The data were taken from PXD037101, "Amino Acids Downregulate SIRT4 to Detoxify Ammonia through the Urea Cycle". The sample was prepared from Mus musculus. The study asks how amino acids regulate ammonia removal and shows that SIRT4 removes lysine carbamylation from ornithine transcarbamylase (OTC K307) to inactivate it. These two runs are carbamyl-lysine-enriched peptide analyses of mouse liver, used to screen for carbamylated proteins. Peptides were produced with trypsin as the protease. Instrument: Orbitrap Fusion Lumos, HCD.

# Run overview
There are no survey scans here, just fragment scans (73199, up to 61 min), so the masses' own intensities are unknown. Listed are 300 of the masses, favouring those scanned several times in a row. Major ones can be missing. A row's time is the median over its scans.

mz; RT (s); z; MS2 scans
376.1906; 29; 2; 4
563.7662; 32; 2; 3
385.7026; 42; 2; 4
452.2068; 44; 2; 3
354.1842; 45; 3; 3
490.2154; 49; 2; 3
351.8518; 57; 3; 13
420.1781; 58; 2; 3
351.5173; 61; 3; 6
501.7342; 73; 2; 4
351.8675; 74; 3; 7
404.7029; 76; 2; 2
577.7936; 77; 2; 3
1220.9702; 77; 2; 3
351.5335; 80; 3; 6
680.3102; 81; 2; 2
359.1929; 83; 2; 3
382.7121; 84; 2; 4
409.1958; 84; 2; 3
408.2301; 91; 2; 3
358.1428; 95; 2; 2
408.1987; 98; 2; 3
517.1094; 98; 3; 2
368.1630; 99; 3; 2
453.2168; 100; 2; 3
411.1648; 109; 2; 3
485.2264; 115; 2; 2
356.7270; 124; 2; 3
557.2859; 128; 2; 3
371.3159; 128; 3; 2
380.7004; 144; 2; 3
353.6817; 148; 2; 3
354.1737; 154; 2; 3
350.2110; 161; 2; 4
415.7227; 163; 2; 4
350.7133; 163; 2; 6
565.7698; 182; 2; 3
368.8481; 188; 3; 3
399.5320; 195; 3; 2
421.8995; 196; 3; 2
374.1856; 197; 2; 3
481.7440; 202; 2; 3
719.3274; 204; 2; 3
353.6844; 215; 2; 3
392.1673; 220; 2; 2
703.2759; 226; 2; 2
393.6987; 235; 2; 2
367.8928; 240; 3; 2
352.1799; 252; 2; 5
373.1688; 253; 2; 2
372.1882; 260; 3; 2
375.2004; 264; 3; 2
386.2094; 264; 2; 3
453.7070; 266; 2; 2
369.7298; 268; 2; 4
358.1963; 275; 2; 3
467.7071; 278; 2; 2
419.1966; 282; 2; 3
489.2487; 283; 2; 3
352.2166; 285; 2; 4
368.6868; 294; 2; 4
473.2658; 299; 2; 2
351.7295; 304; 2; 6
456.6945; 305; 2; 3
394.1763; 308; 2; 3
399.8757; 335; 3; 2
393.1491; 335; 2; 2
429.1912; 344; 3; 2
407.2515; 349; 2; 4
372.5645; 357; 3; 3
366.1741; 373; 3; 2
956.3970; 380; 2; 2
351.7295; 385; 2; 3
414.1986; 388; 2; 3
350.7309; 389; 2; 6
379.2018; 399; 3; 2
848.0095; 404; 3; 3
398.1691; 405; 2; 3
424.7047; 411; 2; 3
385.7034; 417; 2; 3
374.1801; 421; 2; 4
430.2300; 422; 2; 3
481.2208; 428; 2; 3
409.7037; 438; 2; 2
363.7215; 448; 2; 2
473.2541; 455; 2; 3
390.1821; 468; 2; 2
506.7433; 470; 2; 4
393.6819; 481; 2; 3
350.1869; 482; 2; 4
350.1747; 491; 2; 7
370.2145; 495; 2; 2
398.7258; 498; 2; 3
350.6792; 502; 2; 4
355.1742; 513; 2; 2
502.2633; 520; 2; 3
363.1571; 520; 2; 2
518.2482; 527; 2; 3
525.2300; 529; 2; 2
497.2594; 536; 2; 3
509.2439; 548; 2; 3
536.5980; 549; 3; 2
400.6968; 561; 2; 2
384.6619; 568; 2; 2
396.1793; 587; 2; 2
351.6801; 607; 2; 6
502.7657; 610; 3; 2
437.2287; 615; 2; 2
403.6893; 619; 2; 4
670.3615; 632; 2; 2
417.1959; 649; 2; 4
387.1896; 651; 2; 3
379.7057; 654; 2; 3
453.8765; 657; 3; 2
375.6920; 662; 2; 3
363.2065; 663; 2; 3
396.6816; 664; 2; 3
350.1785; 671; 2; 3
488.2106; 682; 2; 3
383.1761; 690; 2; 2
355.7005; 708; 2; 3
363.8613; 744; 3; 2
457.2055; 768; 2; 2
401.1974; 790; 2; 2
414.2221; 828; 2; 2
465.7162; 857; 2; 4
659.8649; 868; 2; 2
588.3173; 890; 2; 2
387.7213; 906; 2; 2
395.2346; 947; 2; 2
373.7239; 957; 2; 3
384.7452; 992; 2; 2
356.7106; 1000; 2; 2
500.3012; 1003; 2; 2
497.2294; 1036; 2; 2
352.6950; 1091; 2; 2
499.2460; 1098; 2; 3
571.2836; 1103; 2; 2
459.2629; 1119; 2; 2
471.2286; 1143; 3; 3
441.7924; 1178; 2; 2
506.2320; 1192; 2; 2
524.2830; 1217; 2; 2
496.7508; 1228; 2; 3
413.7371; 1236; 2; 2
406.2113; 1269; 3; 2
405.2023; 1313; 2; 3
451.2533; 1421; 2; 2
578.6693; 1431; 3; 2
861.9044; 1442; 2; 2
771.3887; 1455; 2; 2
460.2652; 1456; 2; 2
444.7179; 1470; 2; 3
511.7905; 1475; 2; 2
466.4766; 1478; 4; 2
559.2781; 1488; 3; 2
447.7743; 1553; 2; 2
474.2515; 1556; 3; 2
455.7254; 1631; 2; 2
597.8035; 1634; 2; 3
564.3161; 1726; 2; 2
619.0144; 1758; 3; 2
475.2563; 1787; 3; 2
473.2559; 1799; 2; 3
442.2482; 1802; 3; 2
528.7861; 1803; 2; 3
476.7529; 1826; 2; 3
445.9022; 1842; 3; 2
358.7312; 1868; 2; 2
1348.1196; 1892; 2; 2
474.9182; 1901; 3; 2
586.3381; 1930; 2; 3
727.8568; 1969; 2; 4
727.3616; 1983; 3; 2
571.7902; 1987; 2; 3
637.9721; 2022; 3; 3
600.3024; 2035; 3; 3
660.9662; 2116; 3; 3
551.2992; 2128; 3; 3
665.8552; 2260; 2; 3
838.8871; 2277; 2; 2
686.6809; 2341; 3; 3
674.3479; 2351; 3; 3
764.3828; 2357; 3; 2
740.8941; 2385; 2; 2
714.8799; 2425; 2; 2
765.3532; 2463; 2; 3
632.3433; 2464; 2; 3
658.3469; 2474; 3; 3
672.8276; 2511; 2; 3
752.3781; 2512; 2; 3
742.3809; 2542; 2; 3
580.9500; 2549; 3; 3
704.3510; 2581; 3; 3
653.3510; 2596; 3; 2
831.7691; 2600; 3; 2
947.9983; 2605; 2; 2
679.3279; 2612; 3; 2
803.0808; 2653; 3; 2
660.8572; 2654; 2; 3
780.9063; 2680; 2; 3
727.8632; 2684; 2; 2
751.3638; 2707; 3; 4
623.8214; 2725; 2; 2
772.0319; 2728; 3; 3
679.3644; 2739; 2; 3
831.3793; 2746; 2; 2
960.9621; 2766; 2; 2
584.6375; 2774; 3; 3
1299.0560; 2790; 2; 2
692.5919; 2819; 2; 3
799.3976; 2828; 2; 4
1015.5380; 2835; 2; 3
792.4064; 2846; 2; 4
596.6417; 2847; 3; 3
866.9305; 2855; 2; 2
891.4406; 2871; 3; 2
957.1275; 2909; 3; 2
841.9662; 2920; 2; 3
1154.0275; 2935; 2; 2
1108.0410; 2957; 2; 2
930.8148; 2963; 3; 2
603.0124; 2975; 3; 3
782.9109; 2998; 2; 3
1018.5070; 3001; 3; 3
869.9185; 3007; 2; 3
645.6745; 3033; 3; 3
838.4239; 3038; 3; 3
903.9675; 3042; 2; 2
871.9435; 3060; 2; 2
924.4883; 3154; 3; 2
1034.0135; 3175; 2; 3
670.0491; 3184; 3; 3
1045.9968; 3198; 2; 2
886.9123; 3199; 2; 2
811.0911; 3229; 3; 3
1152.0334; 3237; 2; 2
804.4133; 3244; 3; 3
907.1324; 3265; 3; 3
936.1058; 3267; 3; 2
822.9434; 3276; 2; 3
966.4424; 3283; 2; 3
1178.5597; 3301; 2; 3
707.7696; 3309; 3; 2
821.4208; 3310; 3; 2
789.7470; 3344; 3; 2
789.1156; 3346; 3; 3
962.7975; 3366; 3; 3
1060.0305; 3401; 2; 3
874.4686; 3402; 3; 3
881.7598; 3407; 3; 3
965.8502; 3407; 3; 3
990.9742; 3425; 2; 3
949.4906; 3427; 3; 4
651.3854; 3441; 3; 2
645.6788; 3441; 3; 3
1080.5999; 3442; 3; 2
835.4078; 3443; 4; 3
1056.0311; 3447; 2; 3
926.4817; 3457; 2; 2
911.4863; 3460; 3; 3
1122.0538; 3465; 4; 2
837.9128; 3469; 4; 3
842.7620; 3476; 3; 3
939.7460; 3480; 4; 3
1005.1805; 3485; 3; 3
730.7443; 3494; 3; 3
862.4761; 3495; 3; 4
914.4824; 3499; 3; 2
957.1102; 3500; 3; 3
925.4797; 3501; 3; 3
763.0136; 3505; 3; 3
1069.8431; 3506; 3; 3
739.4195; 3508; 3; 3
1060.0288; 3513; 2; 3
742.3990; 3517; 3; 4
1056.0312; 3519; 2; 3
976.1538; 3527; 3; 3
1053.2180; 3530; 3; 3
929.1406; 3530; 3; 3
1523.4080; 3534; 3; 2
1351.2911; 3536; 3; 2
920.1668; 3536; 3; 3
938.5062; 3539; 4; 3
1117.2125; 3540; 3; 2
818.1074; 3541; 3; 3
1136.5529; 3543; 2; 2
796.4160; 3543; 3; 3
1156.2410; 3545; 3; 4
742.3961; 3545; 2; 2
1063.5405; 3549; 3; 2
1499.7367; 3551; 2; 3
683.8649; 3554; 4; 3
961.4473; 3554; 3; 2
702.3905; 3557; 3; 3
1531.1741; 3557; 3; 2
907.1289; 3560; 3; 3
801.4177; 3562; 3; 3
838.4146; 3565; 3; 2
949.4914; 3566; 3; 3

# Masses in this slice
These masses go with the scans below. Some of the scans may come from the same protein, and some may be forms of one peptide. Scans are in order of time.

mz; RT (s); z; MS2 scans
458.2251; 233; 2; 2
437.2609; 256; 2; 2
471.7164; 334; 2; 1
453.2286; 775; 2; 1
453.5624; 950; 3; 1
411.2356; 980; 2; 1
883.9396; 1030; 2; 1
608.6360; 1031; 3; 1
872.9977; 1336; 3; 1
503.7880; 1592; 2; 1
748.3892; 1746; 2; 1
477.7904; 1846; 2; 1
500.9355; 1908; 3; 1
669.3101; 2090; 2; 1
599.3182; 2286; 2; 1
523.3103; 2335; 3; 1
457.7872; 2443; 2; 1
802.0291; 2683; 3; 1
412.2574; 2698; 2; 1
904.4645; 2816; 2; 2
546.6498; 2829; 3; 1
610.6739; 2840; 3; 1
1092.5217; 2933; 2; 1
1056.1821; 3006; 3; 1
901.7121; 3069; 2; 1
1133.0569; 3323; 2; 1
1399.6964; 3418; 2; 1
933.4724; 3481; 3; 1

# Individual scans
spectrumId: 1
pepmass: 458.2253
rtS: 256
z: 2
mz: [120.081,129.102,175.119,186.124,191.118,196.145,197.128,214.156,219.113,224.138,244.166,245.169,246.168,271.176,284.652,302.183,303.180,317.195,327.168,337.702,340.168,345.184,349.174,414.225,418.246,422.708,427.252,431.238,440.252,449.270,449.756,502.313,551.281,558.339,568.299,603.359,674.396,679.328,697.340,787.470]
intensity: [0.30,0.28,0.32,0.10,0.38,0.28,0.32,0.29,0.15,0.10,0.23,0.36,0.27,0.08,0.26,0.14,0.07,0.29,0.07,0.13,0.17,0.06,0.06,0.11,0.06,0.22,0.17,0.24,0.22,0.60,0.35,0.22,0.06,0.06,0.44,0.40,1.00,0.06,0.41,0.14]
Peak labels: F immonium = 120.081 | y1 = 175.119 | a2 = 191.118 | b2 = 219.113 | y4^2 = 284.652 | y2 = 303.180 | y5-H2O^2 = 340.168 | y5^2 = 349.174 | y6^2 = 422.708 | y3 = 431.238 | y4 = 568.299 | y5-H2O = 679.328 | y5 = 697.340
Best candidate: AFEHQQR
Confidence in the match: near certain, 99%
Other candidates: -
From: ATP-binding cassette sub-family C member 2 (Abcc2, Q8VI47)

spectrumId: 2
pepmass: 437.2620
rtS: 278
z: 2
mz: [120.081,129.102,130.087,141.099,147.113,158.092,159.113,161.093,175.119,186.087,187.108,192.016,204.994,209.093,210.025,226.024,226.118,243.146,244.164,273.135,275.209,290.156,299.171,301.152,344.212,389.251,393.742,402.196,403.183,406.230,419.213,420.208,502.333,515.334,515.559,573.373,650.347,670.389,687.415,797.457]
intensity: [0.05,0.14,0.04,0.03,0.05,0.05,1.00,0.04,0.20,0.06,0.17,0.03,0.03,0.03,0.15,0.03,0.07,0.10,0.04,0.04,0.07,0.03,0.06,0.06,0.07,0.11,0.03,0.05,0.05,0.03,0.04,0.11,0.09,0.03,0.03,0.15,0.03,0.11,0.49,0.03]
Peak labels: y1-H2O = 129.102 | y1-NH3 = 130.087 | y1 = 147.113 | internal-NA-CO = 158.092 | a2 = 159.113 | internal-NA = 186.087 | b2 = 187.108 | internal-NK = 243.146 | y2 = 275.209 | internal-NAL = 299.171 | b3 = 301.152 | y6^2 = 344.212 | y3 = 389.251 | y7^2 = 393.742 | y4 = 502.333 | y5 = 573.373 | y6-NH3 = 670.389 | y6 = 687.415
Best candidate: SVNALNKK
Confidence in the match: near certain, 99%
Other candidates: -
From: ATP-binding cassette sub-family C member 2 (Abcc2, Q8VI47)

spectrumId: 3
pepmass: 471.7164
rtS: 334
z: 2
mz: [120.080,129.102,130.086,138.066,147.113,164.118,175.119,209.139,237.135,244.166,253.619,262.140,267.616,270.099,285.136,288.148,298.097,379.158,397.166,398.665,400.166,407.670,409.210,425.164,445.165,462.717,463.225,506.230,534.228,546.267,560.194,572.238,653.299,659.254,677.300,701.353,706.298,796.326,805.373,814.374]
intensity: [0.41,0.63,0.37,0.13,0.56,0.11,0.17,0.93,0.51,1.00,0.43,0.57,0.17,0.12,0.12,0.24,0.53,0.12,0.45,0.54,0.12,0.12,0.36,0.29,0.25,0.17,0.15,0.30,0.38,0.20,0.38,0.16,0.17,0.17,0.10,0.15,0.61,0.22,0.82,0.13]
Peak labels: F immonium = 120.080 | y1-H2O = 129.102 | y1-NH3 = 130.086 | y1 = 147.113 | a2 = 209.139 | b2 = 237.135 | y2 = 262.140 | b4^2 = 267.616 | internal-HF = 285.136 | internal-C[+57.0215]H = 298.097 | b3-H2O = 379.158 | b3 = 397.166 | b6^2 = 398.665 | y3 = 409.210 | internal-C[+57.0215]HF = 445.165 | precursor-H2O^2 = 462.717 | a4 = 506.230 | b4 = 534.228 | y4 = 546.267 | internal-C[+57.0215]HFD = 560.194 | y5 = 706.298 | b6 = 796.326 | y6 = 805.373
Best candidate: HVC[+57.0215]HFDK
Confidence in the match: near certain, 99%
Other candidates: -
From: ATP-binding cassette sub-family C member 2 (Abcc2, Q8VI47)

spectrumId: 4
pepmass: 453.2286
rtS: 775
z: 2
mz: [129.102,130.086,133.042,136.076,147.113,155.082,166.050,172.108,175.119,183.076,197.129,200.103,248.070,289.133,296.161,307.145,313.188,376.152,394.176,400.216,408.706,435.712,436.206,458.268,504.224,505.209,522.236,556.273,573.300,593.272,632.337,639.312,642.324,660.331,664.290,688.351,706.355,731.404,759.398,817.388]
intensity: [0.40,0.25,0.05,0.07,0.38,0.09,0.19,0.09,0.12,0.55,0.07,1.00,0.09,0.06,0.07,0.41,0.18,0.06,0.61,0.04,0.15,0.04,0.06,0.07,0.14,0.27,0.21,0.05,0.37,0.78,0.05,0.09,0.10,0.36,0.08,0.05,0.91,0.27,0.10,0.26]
Peak labels: y1-H2O = 129.102 | y1-NH3 = 130.086 | C(cam) immonium = 133.042 | y1 = 147.113 | a2 = 172.108 | b2-NH3 = 183.076 | b2 = 200.103 | internal-SC[+57.0215] = 248.070 | y2-H2O = 289.133 | b3-NH3 = 296.161 | y2 = 307.145 | b3 = 313.188 | y3 = 394.176 | internal-LAQS = 400.216 | y7-H2O^2 = 408.706 | y4-H2O = 504.224 | y4-NH3 = 505.209 | y4 = 522.236 | y5 = 593.272 | y6-H2O = 688.351 | y6 = 706.355 | y7-NH3 = 817.388
Best candidate: AQLAQSC[+57.0215]K
Confidence in the match: near certain, 99%
Other candidates: -
From: N-acetylglutamate synthase, mitochondrial (Nags, Q8R4H7)

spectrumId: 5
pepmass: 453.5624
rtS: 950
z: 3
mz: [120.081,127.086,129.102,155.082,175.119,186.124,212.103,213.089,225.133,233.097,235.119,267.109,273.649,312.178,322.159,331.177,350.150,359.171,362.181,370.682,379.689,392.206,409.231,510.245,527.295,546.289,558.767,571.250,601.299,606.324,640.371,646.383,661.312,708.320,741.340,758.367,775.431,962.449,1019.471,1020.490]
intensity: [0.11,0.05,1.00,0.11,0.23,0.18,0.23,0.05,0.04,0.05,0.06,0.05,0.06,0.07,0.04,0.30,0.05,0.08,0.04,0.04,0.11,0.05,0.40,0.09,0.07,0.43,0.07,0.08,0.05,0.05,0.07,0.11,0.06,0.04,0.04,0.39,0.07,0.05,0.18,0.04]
Peak labels: F immonium = 120.081 | internal-PG-CO = 127.086 | internal-PG = 155.082 | y1 = 175.119 | internal-GK = 186.124 | internal-PGG = 212.103 | internal-PD = 213.089 | b3-H2O = 225.133 | internal-HP = 235.119 | y4^2 = 273.649 | y2 = 312.178 | y5-H2O^2 = 322.159 | internal-PGGF = 359.171 | y6-H2O^2 = 370.682 | y6^2 = 379.689 | y3-NH3 = 392.206 | y3 = 409.231 | y9^2 = 510.245 | y4 = 546.289 | y10^2 = 558.767 | internal-PGGFPD = 571.250 | y5 = 661.312 | y6-NH3 = 741.340 | y6 = 758.367 | y8 = 962.449 | y9 = 1019.471
Best candidate: GGKPGGFPDHPHR
Confidence in the match: near certain, 99%
Other candidates: -
From: Pirin (Pir, Q9D711)

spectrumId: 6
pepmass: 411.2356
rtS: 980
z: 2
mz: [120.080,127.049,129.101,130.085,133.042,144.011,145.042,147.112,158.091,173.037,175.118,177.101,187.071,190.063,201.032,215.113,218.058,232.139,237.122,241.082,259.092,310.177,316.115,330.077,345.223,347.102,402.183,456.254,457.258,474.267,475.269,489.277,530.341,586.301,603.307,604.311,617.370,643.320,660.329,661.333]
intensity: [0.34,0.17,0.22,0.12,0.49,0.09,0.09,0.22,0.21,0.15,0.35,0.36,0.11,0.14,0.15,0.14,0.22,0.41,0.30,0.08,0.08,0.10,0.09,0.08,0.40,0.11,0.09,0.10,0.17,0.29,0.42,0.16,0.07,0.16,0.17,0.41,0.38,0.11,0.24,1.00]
Peak labels: F immonium = 120.080 | y1-H2O = 129.101 | y1-NH3 = 130.085 | y1 = 147.112 | a2 = 177.101 | y4 = 530.341 | y5 = 617.370
Best candidate: GFSNLRK
Confidence in the match: very likely, 95%
Other candidates: -
From: C-1-tetrahydrofolate synthase, cytoplasmic (Mthfd1, Q922D8)
Probable second peptide in the scan: C[+57.0215]GEELGR/2 at m/z 410.68, with y1 = 175.118 | b2 = 218.058 | y2 = 232.139 | y3 = 345.223 | b3 = 347.102 | y4 = 474.267 | y5 = 603.307 | y6 = 660.329

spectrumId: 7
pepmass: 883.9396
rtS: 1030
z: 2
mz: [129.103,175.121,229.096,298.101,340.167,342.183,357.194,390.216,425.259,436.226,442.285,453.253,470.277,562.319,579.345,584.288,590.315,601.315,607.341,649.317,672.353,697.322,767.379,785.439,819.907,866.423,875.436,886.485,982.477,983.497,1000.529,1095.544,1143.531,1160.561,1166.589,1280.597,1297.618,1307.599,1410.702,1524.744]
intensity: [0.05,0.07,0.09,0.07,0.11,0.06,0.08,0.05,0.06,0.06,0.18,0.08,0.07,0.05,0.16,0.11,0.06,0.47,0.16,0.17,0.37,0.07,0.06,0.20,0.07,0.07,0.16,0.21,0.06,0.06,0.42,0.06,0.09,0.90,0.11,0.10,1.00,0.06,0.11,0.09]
Peak labels: y1 = 175.121 | internal-NN = 229.096 | internal-HC[+57.0215] = 298.101 | b3-NH3 = 340.167 | internal-NNI = 342.183 | b3 = 357.194 | y4 = 390.216 | a4 = 442.285 | b4-NH3 = 453.253 | b4 = 470.277 | a5 = 579.345 | y6-NH3 = 584.288 | b5-NH3 = 590.315 | y6 = 601.315 | b5 = 607.341 | y12^2 = 649.317 | y7 = 672.353 | b6 = 767.379 | y8 = 785.439 | y15^2 = 819.907 | precursor-NH3^2 = 875.436 | y9 = 886.485 | b8 = 982.477 | y10-NH3 = 983.497 | y10 = 1000.529 | b9 = 1095.544 | y11-NH3 = 1143.531 | y11 = 1160.561 | b10 = 1166.589 | y12-NH3 = 1280.597 | y12 = 1297.618 | y13 = 1410.702 | y14 = 1524.744
Best candidate: KNNIHC[+57.0215]NTIAPNAGSR
Confidence in the match: near certain, 99%
Other candidates: -
From: Peroxisomal multifunctional enzyme type 2 (Hsd17b4, P51660)

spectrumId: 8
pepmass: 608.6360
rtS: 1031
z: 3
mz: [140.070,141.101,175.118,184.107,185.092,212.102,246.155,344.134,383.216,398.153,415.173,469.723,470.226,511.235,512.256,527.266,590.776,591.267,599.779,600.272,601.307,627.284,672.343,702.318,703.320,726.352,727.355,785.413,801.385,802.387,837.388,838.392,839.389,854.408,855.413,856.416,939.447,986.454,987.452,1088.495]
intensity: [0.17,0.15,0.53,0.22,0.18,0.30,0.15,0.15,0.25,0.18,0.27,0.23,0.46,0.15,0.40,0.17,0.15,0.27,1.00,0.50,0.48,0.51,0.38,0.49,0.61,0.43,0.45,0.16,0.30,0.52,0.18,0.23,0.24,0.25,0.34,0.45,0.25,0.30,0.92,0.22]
Peak labels: y1 = 175.118 | b7^2 = 469.723 | b8-H2O^2 = 511.235 | y6 = 601.307 | y7 = 672.343 | y8 = 785.413
Best candidate: K[+57.0215]NNIHC[+57.0215]NTIAPNAGSR
Confidence in the match: long shot, 35%
Other candidates: -
From: Peroxisomal multifunctional enzyme type 2 (Hsd17b4, P51660), if the peptide is right

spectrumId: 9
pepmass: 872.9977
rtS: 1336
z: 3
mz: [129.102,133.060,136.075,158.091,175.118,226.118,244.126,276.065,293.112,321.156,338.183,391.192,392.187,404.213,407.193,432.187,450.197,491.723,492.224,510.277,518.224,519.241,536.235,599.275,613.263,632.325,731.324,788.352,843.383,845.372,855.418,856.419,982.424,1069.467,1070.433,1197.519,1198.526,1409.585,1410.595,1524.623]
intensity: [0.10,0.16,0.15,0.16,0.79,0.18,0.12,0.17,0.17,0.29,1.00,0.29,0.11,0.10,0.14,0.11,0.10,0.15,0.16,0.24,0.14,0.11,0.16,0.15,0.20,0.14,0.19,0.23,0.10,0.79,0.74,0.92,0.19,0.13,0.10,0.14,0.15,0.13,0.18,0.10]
Peak labels: y1-NH3 = 158.091 | y1 = 175.118 | b2 = 276.065 | y3 = 391.192 | y9^2 = 491.723 | y9^2 iso1 = 492.224 | y12^2 = 599.275 | y6 = 731.324 | y7 = 788.352 | y8 = 845.372 | y9 = 982.424 | y10 = 1069.467 | y20^2 = 1070.433 | y12 = 1197.519 | y12 iso1 = 1198.526 | y14 = 1409.585 | y14 iso1 = 1410.595
Best candidate: DC[+57.0215]N[+0.9840]SC[+57.0215]GDHFNPDGASHGGPQDTDR
Confidence in the match: long shot, 35%
Other candidates: DC[+57.0215]NSC[+57.0215]GDHFNPDGASHGGPQDTDR at M+1 [long shot, 35%]; DC[+57.0215]NSC[+57.0215]GDHFN[+0.9840]PDGASHGGPQDTDR [long shot, 20%]
From: Copper chaperone for superoxide dismutase (Ccs, Q9WU84)

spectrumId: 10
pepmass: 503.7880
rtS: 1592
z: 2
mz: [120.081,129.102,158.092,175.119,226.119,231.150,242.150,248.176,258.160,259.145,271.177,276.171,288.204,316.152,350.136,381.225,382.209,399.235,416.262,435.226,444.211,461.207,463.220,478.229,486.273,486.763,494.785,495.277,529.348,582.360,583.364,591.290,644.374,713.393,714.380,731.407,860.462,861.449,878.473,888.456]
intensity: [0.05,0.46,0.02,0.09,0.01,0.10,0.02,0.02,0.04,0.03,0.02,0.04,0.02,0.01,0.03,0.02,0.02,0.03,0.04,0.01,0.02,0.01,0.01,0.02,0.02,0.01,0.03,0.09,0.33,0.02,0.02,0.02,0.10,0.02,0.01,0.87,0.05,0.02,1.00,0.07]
Peak labels: F immonium = 120.081 | y1-NH3 = 158.092 | y1 = 175.119 | internal-IQ = 242.150 | a2 = 248.176 | b2-H2O = 258.160 | b2-NH3 = 259.145 | y2-NH3 = 271.177 | b2 = 276.171 | y2 = 288.204 | internal-SDI = 316.152 | internal-FSD = 350.136 | y3-NH3 = 399.235 | y3 = 416.262 | internal-SDIQ = 444.211 | b4-NH3 = 461.207 | internal-FSDI = 463.220 | b4 = 478.229 | precursor-H2O^2 = 494.785 | precursor-NH3^2 = 495.277 | y4 = 529.348 | y5 = 644.374 | y6-H2O = 713.393 | y6-NH3 = 714.380 | y6 = 731.407 | y7-H2O = 860.462 | y7-NH3 = 861.449 | y7 = 878.473
Best candidate: KFSDIQIR
Confidence in the match: near certain, 99%
Other candidates: -
From: C-1-tetrahydrofolate synthase, cytoplasmic (Mthfd1, Q922D8)

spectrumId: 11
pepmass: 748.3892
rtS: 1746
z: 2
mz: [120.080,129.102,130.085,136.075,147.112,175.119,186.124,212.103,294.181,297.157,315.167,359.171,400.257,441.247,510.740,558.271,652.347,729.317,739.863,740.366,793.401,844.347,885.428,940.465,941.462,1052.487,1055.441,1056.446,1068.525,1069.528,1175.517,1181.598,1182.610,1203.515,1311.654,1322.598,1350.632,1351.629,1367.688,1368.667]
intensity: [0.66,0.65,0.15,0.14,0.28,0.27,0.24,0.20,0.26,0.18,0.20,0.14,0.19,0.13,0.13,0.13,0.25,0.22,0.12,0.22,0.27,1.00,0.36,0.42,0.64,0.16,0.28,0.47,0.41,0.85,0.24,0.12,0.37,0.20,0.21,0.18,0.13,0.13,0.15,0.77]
Peak labels: F immonium = 120.080 | Y immonium = 136.075 | y1 = 175.119 | b2 = 186.124 | b3-H2O = 297.157 | b3 = 315.167 | precursor-NH3^2 = 739.863 | y6 = 793.401 | y7 = 940.465 | y8 = 1068.525 | y9 = 1181.598 | y11-NH3 = 1350.632 | y11-NH3 iso1 = 1351.629 | y11 = 1367.688
Best candidate: KGEIQFNNYQVR
Confidence in the match: near certain, 99%
Other candidates: -
From: ATP-binding cassette sub-family C member 2 (Abcc2, Q8VI47)

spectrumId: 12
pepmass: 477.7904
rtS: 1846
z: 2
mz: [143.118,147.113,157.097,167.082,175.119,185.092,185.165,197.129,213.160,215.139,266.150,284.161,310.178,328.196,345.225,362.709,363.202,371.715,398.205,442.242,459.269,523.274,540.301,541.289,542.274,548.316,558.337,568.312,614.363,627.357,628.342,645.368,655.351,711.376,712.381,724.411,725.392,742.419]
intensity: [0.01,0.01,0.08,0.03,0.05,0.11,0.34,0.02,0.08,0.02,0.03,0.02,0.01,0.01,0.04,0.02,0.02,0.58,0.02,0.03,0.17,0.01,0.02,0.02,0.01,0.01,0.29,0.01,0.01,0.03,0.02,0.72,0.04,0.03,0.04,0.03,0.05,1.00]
Peak labels: internal-PS-CO = 157.097 | internal-PS-H2O = 167.082 | y1 = 175.119 | internal-PS = 185.092 | a2 = 185.165 | internal-VP = 197.129 | b2 = 213.160 | internal-VPS-H2O = 266.150 | internal-VPS = 284.161 | y3-NH3 = 328.196 | y3 = 345.225 | y7-H2O^2 = 362.709 | y7-NH3^2 = 363.202 | y7^2 = 371.715 | internal-PSVN = 398.205 | y4-NH3 = 442.242 | y4 = 459.269 | y5 = 558.337 | internal-PSVNGI = 568.312 | y6-H2O = 627.357 | y6-NH3 = 628.342 | y6 = 645.368 | y7-H2O = 724.411 | y7-NH3 = 725.392 | y7 = 742.419
Best candidate: LVPSVNGIR
Confidence in the match: near certain, 99%
Other candidates: -
From: C-1-tetrahydrofolate synthase, cytoplasmic (Mthfd1, Q922D8)

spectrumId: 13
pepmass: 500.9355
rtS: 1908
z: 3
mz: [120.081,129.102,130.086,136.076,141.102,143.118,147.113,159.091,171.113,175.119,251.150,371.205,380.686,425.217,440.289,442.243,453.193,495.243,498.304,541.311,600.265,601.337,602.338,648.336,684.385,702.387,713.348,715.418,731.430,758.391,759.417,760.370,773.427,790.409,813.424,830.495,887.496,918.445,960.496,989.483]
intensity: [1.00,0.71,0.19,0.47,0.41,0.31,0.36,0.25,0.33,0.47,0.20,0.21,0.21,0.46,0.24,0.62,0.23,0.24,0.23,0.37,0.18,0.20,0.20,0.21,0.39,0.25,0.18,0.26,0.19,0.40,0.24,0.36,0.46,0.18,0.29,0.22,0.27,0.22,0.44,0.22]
Peak labels: b2-H2O^2 = 120.081 | y1-H2O = 129.102 | y1-NH3 = 130.086 | y1 = 147.113 | W immonium = 159.091 | b3 = 371.205 | b4-NH3 = 425.217 | b4 = 442.243 | internal-EWH = 453.193 | y4 = 498.304 | b5 = 541.311 | y5 = 684.385 | y6 = 813.424 | y7 = 960.496
Best candidate: K[+57.0215]ANAVFEWHITK
Confidence in the match: toss-up, 60%
Other candidates: [+57.0215]-KANAVFEWHITK [long shot, 15%]
From: Peroxisomal multifunctional enzyme type 2 (Hsd17b4, P51660), if the peptide is right

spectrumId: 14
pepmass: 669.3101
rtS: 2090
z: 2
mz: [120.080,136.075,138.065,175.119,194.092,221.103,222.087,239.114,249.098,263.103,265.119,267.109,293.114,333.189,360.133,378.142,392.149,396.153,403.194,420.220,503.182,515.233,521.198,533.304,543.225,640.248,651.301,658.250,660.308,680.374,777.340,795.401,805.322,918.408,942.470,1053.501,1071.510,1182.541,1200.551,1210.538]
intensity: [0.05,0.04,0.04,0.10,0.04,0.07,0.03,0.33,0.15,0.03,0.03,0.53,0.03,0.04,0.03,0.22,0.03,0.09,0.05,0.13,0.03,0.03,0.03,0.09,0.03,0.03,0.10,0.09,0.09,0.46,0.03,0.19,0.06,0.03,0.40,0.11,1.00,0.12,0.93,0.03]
Peak labels: F immonium = 120.080 | y1 = 175.119 | a2 = 239.114 | b2-H2O = 249.098 | internal-FD = 263.103 | b2 = 267.109 | y3 = 333.189 | b3-H2O = 378.142 | internal-EFD = 392.149 | b3 = 396.153 | y4-NH3 = 403.194 | y4 = 420.220 | y5 = 533.304 | b4 = 543.225 | b5-H2O = 640.248 | b5 = 658.250 | precursor-H2O^2 = 660.308 | y6 = 680.374 | y7 = 795.401 | b6 = 805.322 | b7 = 918.408 | y8 = 942.470 | y9-H2O = 1053.501 | y9 = 1071.510 | y10-H2O = 1182.541 | y10 = 1200.551
Best candidate: HEEFDFISGTR
Confidence in the match: near certain, 99%
Other candidates: -
From: Bifunctional 3'-phosphoadenosine 5'-phosphosulfate synthase 2 (Papss2, O88428)

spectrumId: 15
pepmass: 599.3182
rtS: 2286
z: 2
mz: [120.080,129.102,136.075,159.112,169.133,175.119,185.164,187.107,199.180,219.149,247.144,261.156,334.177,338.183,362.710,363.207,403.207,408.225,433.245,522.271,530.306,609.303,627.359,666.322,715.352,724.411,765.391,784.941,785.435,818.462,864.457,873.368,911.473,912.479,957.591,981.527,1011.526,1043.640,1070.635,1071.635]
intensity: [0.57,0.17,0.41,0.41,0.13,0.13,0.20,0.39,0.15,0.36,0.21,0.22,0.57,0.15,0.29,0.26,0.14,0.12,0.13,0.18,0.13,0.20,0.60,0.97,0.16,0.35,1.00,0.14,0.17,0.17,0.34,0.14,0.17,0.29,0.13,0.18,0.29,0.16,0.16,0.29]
Peak labels: F immonium = 120.080 | y1-H2O = 129.102 | a2 = 159.112 | b2 = 187.107 | internal-VF-CO = 219.149 | internal-VF = 247.144 | y3 = 261.156 | b3 = 334.177 | y4 = 408.225 | b4 = 433.245 | y6 = 522.271 | y7 = 609.303 | y8 = 666.322 | y9 = 765.391 | y10 = 864.457 | y11 = 1011.526
Best candidate: SVFVVGSGGFGGK
Confidence in the match: near certain, 99%
Other candidates: -
From: Peroxisomal multifunctional enzyme type 2 (Hsd17b4, P51660)

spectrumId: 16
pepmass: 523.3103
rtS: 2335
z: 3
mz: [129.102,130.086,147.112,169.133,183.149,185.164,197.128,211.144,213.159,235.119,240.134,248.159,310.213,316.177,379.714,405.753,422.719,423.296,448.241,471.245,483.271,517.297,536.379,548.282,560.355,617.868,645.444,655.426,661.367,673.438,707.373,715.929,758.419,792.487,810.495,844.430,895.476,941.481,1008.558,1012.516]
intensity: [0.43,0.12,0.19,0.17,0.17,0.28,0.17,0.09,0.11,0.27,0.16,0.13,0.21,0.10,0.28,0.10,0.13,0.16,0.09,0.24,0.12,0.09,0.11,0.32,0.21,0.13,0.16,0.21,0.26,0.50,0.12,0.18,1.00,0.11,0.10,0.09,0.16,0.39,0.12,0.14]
Peak labels: y1-H2O = 129.102 | y1-NH3 = 130.086 | y1 = 147.112 | internal-PV-CO = 169.133 | internal-PL-CO = 183.149 | internal-VL-CO = 185.164 | internal-PV = 197.128 | internal-PL = 211.144 | internal-VL = 213.159 | b2 = 235.119 | y2 = 248.159 | internal-PVL = 310.213 | b3-H2O = 316.177 | y7^2 = 379.714 | b7^2 = 405.753 | internal-PVLL = 423.296 | y8^2 = 448.241 | internal-PVLLL = 536.379 | y5 = 548.282 | b5 = 560.355 | y11^2 = 617.868 | a6 = 645.444 | b6-H2O = 655.426 | y6 = 661.367 | b6 = 673.438 | y13^2 = 715.929 | y7 = 758.419 | b7-H2O = 792.487 | b7 = 810.495 | y8 = 895.476 | y9 = 1008.558
Best candidate: HPVLLLHPLGGWTK
Confidence in the match: near certain, 99%
Other candidates: -
From: Bifunctional 3'-phosphoadenosine 5'-phosphosulfate synthase 2 (Papss2, O88428)

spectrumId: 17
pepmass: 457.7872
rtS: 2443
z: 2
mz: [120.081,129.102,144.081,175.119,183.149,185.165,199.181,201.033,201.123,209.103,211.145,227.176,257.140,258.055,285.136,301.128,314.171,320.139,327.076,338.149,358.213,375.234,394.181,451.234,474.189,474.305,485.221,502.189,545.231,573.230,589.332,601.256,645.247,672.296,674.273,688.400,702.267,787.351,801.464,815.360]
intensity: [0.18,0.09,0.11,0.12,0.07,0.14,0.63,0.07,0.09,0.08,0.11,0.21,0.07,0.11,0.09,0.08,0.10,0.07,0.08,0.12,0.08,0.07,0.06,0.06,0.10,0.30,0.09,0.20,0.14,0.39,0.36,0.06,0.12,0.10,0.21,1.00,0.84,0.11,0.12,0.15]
Peak labels: y1 = 175.119 | a2 = 199.181 | b2 = 227.176 | internal-VDV = 314.171 | y3-NH3 = 358.213 | y3 = 375.234 | y4 = 474.305 | y5 = 589.332 | y6 = 688.400
Best candidate: LIVDVLSR
Confidence in the match: near certain, 99%
Other candidates: -
From: N-acetylglutamate synthase, mitochondrial (Nags, Q8R4H7)

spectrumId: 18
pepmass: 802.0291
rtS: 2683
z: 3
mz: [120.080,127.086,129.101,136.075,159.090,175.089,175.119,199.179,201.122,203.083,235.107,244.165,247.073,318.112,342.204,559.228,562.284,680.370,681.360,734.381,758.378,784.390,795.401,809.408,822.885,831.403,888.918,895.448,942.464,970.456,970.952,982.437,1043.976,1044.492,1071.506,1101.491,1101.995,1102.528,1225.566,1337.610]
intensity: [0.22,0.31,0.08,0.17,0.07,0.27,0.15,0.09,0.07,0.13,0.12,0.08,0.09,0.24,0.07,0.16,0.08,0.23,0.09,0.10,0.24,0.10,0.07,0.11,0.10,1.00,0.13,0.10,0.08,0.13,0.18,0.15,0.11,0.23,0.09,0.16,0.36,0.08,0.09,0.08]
Against scan 14, the neutral mass is about 1066.46 Da heavier. Recurring here: that scan's y1, y6, y7, y8 and y9.
Peak labels: F immonium = 120.080 | Y immonium = 136.075 | a2 = 175.089 | y1 = 175.119 | internal-IS = 201.122 | b2 = 203.083 | internal-MD = 247.073 | b3 = 318.112 | y6 = 680.370 | y7 = 795.401 | y14-NH3^2 = 822.885 | y14^2 = 831.403 | y15^2 = 888.918 | y8 = 942.464 | y16^2 = 970.456 | y16^2 iso1 = 970.952 | y17^2 = 1043.976 | y9 = 1071.506 | y18^2 = 1101.491 | y18^2 iso1 = 1101.995 | y11 = 1337.610
Best candidate: AMDFYDPARHEEFDFISGTR
Confidence in the match: near certain, 99%
Other candidates: -
From: Bifunctional 3'-phosphoadenosine 5'-phosphosulfate synthase 2 (Papss2, O88428)

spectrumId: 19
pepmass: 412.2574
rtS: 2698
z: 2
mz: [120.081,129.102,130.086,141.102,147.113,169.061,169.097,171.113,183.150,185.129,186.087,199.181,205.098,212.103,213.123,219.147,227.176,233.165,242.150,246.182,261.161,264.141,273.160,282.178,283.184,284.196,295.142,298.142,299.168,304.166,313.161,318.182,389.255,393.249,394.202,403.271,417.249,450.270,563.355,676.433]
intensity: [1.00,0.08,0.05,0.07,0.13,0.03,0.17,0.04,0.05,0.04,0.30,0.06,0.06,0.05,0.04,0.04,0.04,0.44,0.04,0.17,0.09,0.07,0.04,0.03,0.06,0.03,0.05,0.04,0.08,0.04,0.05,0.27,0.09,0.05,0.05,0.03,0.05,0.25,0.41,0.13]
Peak labels: F immonium = 120.081 | y1-H2O = 129.102 | y1-NH3 = 130.086 | y1 = 147.113 | internal-IG = 171.113 | internal-LI-CO = 199.181 | internal-GF = 205.098 | internal-LI = 227.176 | a2 = 233.165 | y2 = 246.182 | b2 = 261.161 | y5^2 = 282.178 | internal-LIG = 284.196 | internal-GFV = 304.166 | internal-IGF = 318.182 | y3 = 393.249 | internal-IGFV = 417.249 | y4 = 450.270 | y5 = 563.355 | y6 = 676.433
Best candidate: FLIGFVK
Confidence in the match: near certain, 99%
Other candidates: -
From: ATP-binding cassette sub-family C member 2 (Abcc2, Q8VI47)

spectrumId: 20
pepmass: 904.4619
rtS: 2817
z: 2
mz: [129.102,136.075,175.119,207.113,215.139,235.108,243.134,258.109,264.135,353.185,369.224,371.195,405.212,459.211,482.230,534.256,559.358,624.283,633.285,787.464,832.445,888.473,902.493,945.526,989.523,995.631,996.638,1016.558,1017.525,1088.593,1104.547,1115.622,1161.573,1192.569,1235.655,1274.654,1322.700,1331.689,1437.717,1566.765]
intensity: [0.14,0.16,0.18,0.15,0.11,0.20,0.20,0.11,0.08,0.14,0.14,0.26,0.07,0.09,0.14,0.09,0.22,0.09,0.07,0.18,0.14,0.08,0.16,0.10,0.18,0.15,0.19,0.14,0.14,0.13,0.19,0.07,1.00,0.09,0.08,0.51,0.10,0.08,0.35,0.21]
Peak labels: Y immonium = 136.075 | y1 = 175.119 | a2 = 215.139 | b2 = 243.134 | internal-EQ = 258.109 | b3-H2O = 353.185 | b3 = 371.195 | internal-QYL = 405.212 | b4 = 534.256 | y5 = 559.358 | y7 = 787.464 | y8 = 902.493 | y9 = 1017.525 | y10 = 1104.547 | y11 = 1161.573 | y12 = 1274.654 | y13 = 1437.717
Best candidate: LEQYLGSDDLDLSAIR
Confidence in the match: near certain, 99%
Other candidates: -
From: ATP-binding cassette sub-family C member 2 (Abcc2, Q8VI47)

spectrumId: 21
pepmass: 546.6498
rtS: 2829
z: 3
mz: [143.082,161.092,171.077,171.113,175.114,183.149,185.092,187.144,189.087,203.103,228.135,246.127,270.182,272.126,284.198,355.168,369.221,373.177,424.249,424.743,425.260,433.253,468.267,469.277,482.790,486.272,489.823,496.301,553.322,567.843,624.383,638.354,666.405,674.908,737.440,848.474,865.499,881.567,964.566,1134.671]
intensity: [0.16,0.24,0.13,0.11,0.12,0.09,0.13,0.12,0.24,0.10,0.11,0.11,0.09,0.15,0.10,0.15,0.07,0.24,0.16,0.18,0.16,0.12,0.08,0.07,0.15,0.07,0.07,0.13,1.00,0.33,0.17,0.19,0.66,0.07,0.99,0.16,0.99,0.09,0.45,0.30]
Peak labels: a2 = 161.092 | b2-H2O = 171.077 | internal-IG = 171.113 | internal-TT-H2O = 185.092 | b2 = 189.087 | internal-TT = 203.103 | internal-VQ = 228.135 | internal-GLV = 270.182 | b3-H2O = 272.126 | internal-IGL = 284.198 | y7^2 = 369.221 | b4-H2O = 373.177 | y8-NH3^2 = 424.743 | y3 = 425.260 | y8^2 = 433.253 | y9^2 = 482.790 | y4 = 496.301 | y5 = 553.322 | y11^2 = 567.843 | y12^2 = 624.383 | y6 = 666.405 | y13^2 = 674.908 | y7 = 737.440 | y8-NH3 = 848.474 | y8 = 865.499 | y9 = 964.566 | y11 = 1134.671
Best candidate: STTTIGLVQALGAHLR
Confidence in the match: near certain, 99%
Other candidates: -
From: C-1-tetrahydrofolate synthase, cytoplasmic (Mthfd1, Q922D8)

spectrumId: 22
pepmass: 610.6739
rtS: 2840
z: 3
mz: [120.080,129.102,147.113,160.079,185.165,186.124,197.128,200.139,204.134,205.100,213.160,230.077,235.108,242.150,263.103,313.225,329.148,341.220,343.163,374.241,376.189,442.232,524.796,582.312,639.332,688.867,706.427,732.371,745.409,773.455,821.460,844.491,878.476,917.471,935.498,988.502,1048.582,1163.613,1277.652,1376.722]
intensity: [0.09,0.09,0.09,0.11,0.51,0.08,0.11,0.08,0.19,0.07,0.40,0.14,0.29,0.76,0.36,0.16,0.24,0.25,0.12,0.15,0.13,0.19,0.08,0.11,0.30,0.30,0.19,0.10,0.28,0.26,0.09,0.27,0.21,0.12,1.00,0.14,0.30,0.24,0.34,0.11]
Peak labels: F immonium = 120.080 | y1-H2O = 129.102 | y1 = 147.113 | internal-LV-CO = 185.165 | y2-H2O = 186.124 | y2 = 204.134 | internal-LV = 213.160 | internal-ND = 230.077 | internal-DF-CO = 235.108 | b3 = 242.150 | internal-DF = 263.103 | a4 = 313.225 | internal-VND = 329.148 | b4 = 341.220 | internal-NDL = 343.163 | y4 = 374.241 | internal-IVND = 442.232 | y10^2 = 524.796 | y11^2 = 582.312 | y12^2 = 639.332 | y13^2 = 688.867 | y6 = 706.427 | y14^2 = 745.409 | y7 = 821.460 | y8 = 878.476 | y9 = 935.498 | y10 = 1048.582 | y11 = 1163.613 | y12 = 1277.652 | y13 = 1376.722
Best candidate: GALVIVNDLGGDFK[+57.0215]GIGK
Confidence in the match: likely, 75%
Other candidates: -
From: Peroxisomal multifunctional enzyme type 2 (Hsd17b4, P51660), if the peptide is right

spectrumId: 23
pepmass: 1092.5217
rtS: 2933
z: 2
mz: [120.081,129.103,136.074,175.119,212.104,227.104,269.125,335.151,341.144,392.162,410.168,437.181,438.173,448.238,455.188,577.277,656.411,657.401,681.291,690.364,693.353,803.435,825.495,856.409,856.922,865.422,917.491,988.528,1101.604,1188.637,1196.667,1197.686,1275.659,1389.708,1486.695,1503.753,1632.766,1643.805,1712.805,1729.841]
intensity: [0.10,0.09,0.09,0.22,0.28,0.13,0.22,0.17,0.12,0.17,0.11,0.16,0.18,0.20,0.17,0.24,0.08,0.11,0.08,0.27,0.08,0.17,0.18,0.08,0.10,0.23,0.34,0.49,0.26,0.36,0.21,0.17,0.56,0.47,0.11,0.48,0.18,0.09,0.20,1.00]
Peak labels: y1 = 175.119 | internal-PN = 212.104 | internal-PE = 227.104 | internal-GPN = 269.125 | y2 = 335.151 | b4 = 341.144 | b5-H2O = 437.181 | y3 = 448.238 | b5 = 455.188 | y4 = 577.277 | b7 = 681.291 | y5 = 690.364 | y6 = 803.435 | y15-H2O^2 = 856.409 | y15-NH3^2 = 856.922 | y15^2 = 865.422 | y7 = 917.491 | y8 = 988.528 | y9 = 1101.604 | y10 = 1188.637 | y11 = 1275.659 | y12 = 1389.708 | y13 = 1503.753 | y15-NH3 = 1712.805 | y15 = 1729.841
Best candidate: EGGPNPENNSSLANILELC[+57.0215]R
Confidence in the match: near certain, 99%
Other candidates: -
From: Translational activator of cytochrome c oxidase 1 (Taco1, Q8K0Z7)

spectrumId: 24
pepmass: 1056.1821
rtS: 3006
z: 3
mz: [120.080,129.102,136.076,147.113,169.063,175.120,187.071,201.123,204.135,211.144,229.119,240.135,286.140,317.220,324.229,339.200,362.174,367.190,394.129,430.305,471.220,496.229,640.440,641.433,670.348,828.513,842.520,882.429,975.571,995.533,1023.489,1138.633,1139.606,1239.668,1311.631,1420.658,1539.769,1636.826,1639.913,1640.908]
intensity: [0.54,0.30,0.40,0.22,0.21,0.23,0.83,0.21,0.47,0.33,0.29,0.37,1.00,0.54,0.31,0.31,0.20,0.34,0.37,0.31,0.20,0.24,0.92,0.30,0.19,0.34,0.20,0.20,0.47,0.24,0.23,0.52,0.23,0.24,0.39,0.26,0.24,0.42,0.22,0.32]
Peak labels: none made
Best candidate: unknown

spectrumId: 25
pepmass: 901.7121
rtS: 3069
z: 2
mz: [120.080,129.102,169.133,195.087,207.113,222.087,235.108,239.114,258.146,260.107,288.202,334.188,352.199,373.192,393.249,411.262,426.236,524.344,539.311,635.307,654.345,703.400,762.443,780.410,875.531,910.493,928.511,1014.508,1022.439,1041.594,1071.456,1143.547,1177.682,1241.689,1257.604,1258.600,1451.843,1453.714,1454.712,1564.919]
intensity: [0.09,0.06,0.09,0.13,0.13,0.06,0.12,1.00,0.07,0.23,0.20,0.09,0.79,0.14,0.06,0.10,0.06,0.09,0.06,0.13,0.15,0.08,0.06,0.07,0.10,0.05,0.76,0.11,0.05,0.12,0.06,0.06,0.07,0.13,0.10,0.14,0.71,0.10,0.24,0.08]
Peak labels: none made
Best candidate: no peptide assigned
A peptide near this m/z would explain some peaks: THLPLSLLPQSLLDQK/2 at m/z 902.02, with b2 = 239.114 | b3 = 352.199 | y6 = 703.400 | b8 = 875.531 | y8 = 928.511 | y9 = 1041.594 | y13 = 1451.843

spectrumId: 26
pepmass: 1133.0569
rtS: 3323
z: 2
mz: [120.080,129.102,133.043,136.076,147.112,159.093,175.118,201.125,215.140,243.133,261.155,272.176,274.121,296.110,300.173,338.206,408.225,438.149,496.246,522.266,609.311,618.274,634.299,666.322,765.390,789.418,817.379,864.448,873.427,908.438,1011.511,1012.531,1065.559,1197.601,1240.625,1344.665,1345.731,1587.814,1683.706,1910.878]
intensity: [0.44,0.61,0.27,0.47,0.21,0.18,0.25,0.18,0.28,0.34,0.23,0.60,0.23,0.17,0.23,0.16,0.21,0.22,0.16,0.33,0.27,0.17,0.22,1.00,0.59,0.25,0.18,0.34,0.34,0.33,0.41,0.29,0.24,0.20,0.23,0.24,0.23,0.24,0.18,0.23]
Compared with scan 15, the neutral mass is about 1067.48 Da heavier. The peaks in common include scan 15's y3, y4, y6, y8, y9, y10 and y11.
Peak labels: F immonium = 120.080 | y1-H2O = 129.102 | C(cam) immonium = 133.043 | Y immonium = 136.076 | y1 = 147.112 | a2 = 215.140 | b2 = 243.133 | y3 = 261.155 | internal-IC[+57.0215] = 274.121 | b3-H2O = 338.206 | y4 = 408.225 | y6 = 522.266 | y8 = 666.322 | y9 = 765.390 | y10 = 864.448 | y11 = 1011.511
Best candidate: ELIC[+57.0215]YNQFSVFVVGSGGFGGK
Confidence in the match: very likely, 90%
Other candidates: -
From: Peroxisomal multifunctional enzyme type 2 (Hsd17b4, P51660)

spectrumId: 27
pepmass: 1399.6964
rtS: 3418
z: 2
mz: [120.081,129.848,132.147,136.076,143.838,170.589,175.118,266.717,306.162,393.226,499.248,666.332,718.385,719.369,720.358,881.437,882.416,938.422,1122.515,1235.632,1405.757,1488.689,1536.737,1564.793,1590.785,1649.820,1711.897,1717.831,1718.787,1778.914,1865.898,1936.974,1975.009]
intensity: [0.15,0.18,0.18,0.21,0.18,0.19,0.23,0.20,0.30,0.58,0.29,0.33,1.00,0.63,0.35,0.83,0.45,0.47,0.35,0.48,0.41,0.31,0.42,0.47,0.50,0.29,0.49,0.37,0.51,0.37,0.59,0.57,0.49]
Peak labels: F immonium = 120.081 | y1 = 175.118 | y2 = 306.162 | y16-NH3^2 = 881.437 | y8 = 938.422 | y11 = 1235.632 | y13 = 1405.757 | y16 = 1778.914 | y17 = 1865.898 | y18 = 1936.974
Best candidate: TAQFDISVASEIMAVLALTSSLEDMR
Confidence in the match: very likely, 90%
Other candidates: -
From: C-1-tetrahydrofolate synthase, cytoplasmic (Mthfd1, Q922D8)

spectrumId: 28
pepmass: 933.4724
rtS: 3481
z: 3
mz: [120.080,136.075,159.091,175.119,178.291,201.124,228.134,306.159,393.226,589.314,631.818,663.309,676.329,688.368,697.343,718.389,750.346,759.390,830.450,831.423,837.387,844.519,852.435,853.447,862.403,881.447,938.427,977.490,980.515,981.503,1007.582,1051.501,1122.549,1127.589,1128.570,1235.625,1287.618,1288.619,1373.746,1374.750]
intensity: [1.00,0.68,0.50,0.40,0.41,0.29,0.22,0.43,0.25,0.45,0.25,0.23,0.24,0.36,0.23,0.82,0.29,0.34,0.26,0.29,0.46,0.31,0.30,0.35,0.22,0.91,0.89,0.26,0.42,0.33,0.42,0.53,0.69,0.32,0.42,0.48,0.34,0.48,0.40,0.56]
The same neutral mass as scan 27, at another charge. The peaks in common include scan 27's y1, y2, y8 and y11.
Peak labels: F immonium = 120.080 | y1 = 175.119 | y2 = 306.159 | y5 = 663.309 | b6 = 676.329 | y6 = 750.346 | y7 = 837.387 | y16-NH3^2 = 881.447 | y8 = 938.427 | y9 = 1051.501 | y10 = 1122.549 | y11 = 1235.625
Best candidate: TAQFDISVASEIMAVLALTSSLEDMR
Confidence in the match: very likely, 90%
Other candidates: -
From: C-1-tetrahydrofolate synthase, cytoplasmic (Mthfd1, Q922D8)

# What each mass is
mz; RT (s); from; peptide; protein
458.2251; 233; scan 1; AFEHQQR; Abcc2
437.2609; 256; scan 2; SVNALNKK; Abcc2
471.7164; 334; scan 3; HVC[+57.0215]HFDK; Abcc2
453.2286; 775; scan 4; AQLAQSC[+57.0215]K; Nags
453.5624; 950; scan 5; GGKPGGFPDHPHR; Pir
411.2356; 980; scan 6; GFSNLRK; Mthfd1
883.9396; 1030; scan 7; KNNIHC[+57.0215]NTIAPNAGSR; Hsd17b4
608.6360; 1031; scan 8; K[+57.0215]NNIHC[+57.0215]NTIAPNAGSR (only a guess); Hsd17b4, if the peptide is right
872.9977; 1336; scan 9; DC[+57.0215]N[+0.9840]SC[+57.0215]GDHFNPDGASHGGPQDTDR (modification uncertain); Ccs
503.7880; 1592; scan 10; KFSDIQIR; Mthfd1
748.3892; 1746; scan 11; KGEIQFNNYQVR; Abcc2
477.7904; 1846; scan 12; LVPSVNGIR; Mthfd1
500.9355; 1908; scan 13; K[+57.0215]ANAVFEWHITK (uncertain); Hsd17b4, if the peptide is right
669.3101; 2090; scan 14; HEEFDFISGTR; Papss2
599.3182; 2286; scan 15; SVFVVGSGGFGGK; Hsd17b4
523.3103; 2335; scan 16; HPVLLLHPLGGWTK; Papss2
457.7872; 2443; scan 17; LIVDVLSR; Nags
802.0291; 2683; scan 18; AMDFYDPARHEEFDFISGTR; Papss2
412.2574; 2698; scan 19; FLIGFVK; Abcc2
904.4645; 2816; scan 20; LEQYLGSDDLDLSAIR; Abcc2
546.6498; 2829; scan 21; STTTIGLVQALGAHLR; Mthfd1
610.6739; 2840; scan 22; GALVIVNDLGGDFK[+57.0215]GIGK (uncertain); Hsd17b4, if the peptide is right
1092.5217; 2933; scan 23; EGGPNPENNSSLANILELC[+57.0215]R; Taco1
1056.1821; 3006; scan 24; unknown; -
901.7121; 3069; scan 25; unknown; -
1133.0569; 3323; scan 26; ELIC[+57.0215]YNQFSVFVVGSGGFGGK; Hsd17b4
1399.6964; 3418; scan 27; TAQFDISVASEIMAVLALTSSLEDMR; Mthfd1
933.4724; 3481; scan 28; TAQFDISVASEIMAVLALTSSLEDMR; Mthfd1

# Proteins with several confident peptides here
- Scans 1, 2, 3, 11, 19 and 20: 6 peptides of ATP-binding cassette sub-family C member 2 (Abcc2, Q8VI47). These scans cover residues 343-349, 611-633, 933-940, 1173-1179 and 1295-1306 of its 1543 residues.
- Scans 4 and 17: 2 peptides of N-acetylglutamate synthase, mitochondrial (Nags, Q8R4H7). These scans cover residues 187-194 and 328-335 of its 527 residues.
- Scans 6, 10, 12, 21, 27 and 28: 5 peptides of C-1-tetrahydrofolate synthase, cytoplasmic (Mthfd1, Q922D8). These scans cover residues 387-402, 479-495, 558-583 and 734-740 of its 935 residues.
- Scans 7, 15 and 26: 3 peptides of Peroxisomal multifunctional enzyme type 2 (Hsd17b4, P51660). These scans cover residues 184-199 and 451-471 of its 735 residues. Scans 8, 13 and 22 may belong here too.
- Scans 14, 16 and 18: 3 peptides of Bifunctional 3'-phosphoadenosine 5'-phosphosulfate synthase 2 (Papss2, O88428). These scans cover residues 442-455 and 567-586 of its 621 residues.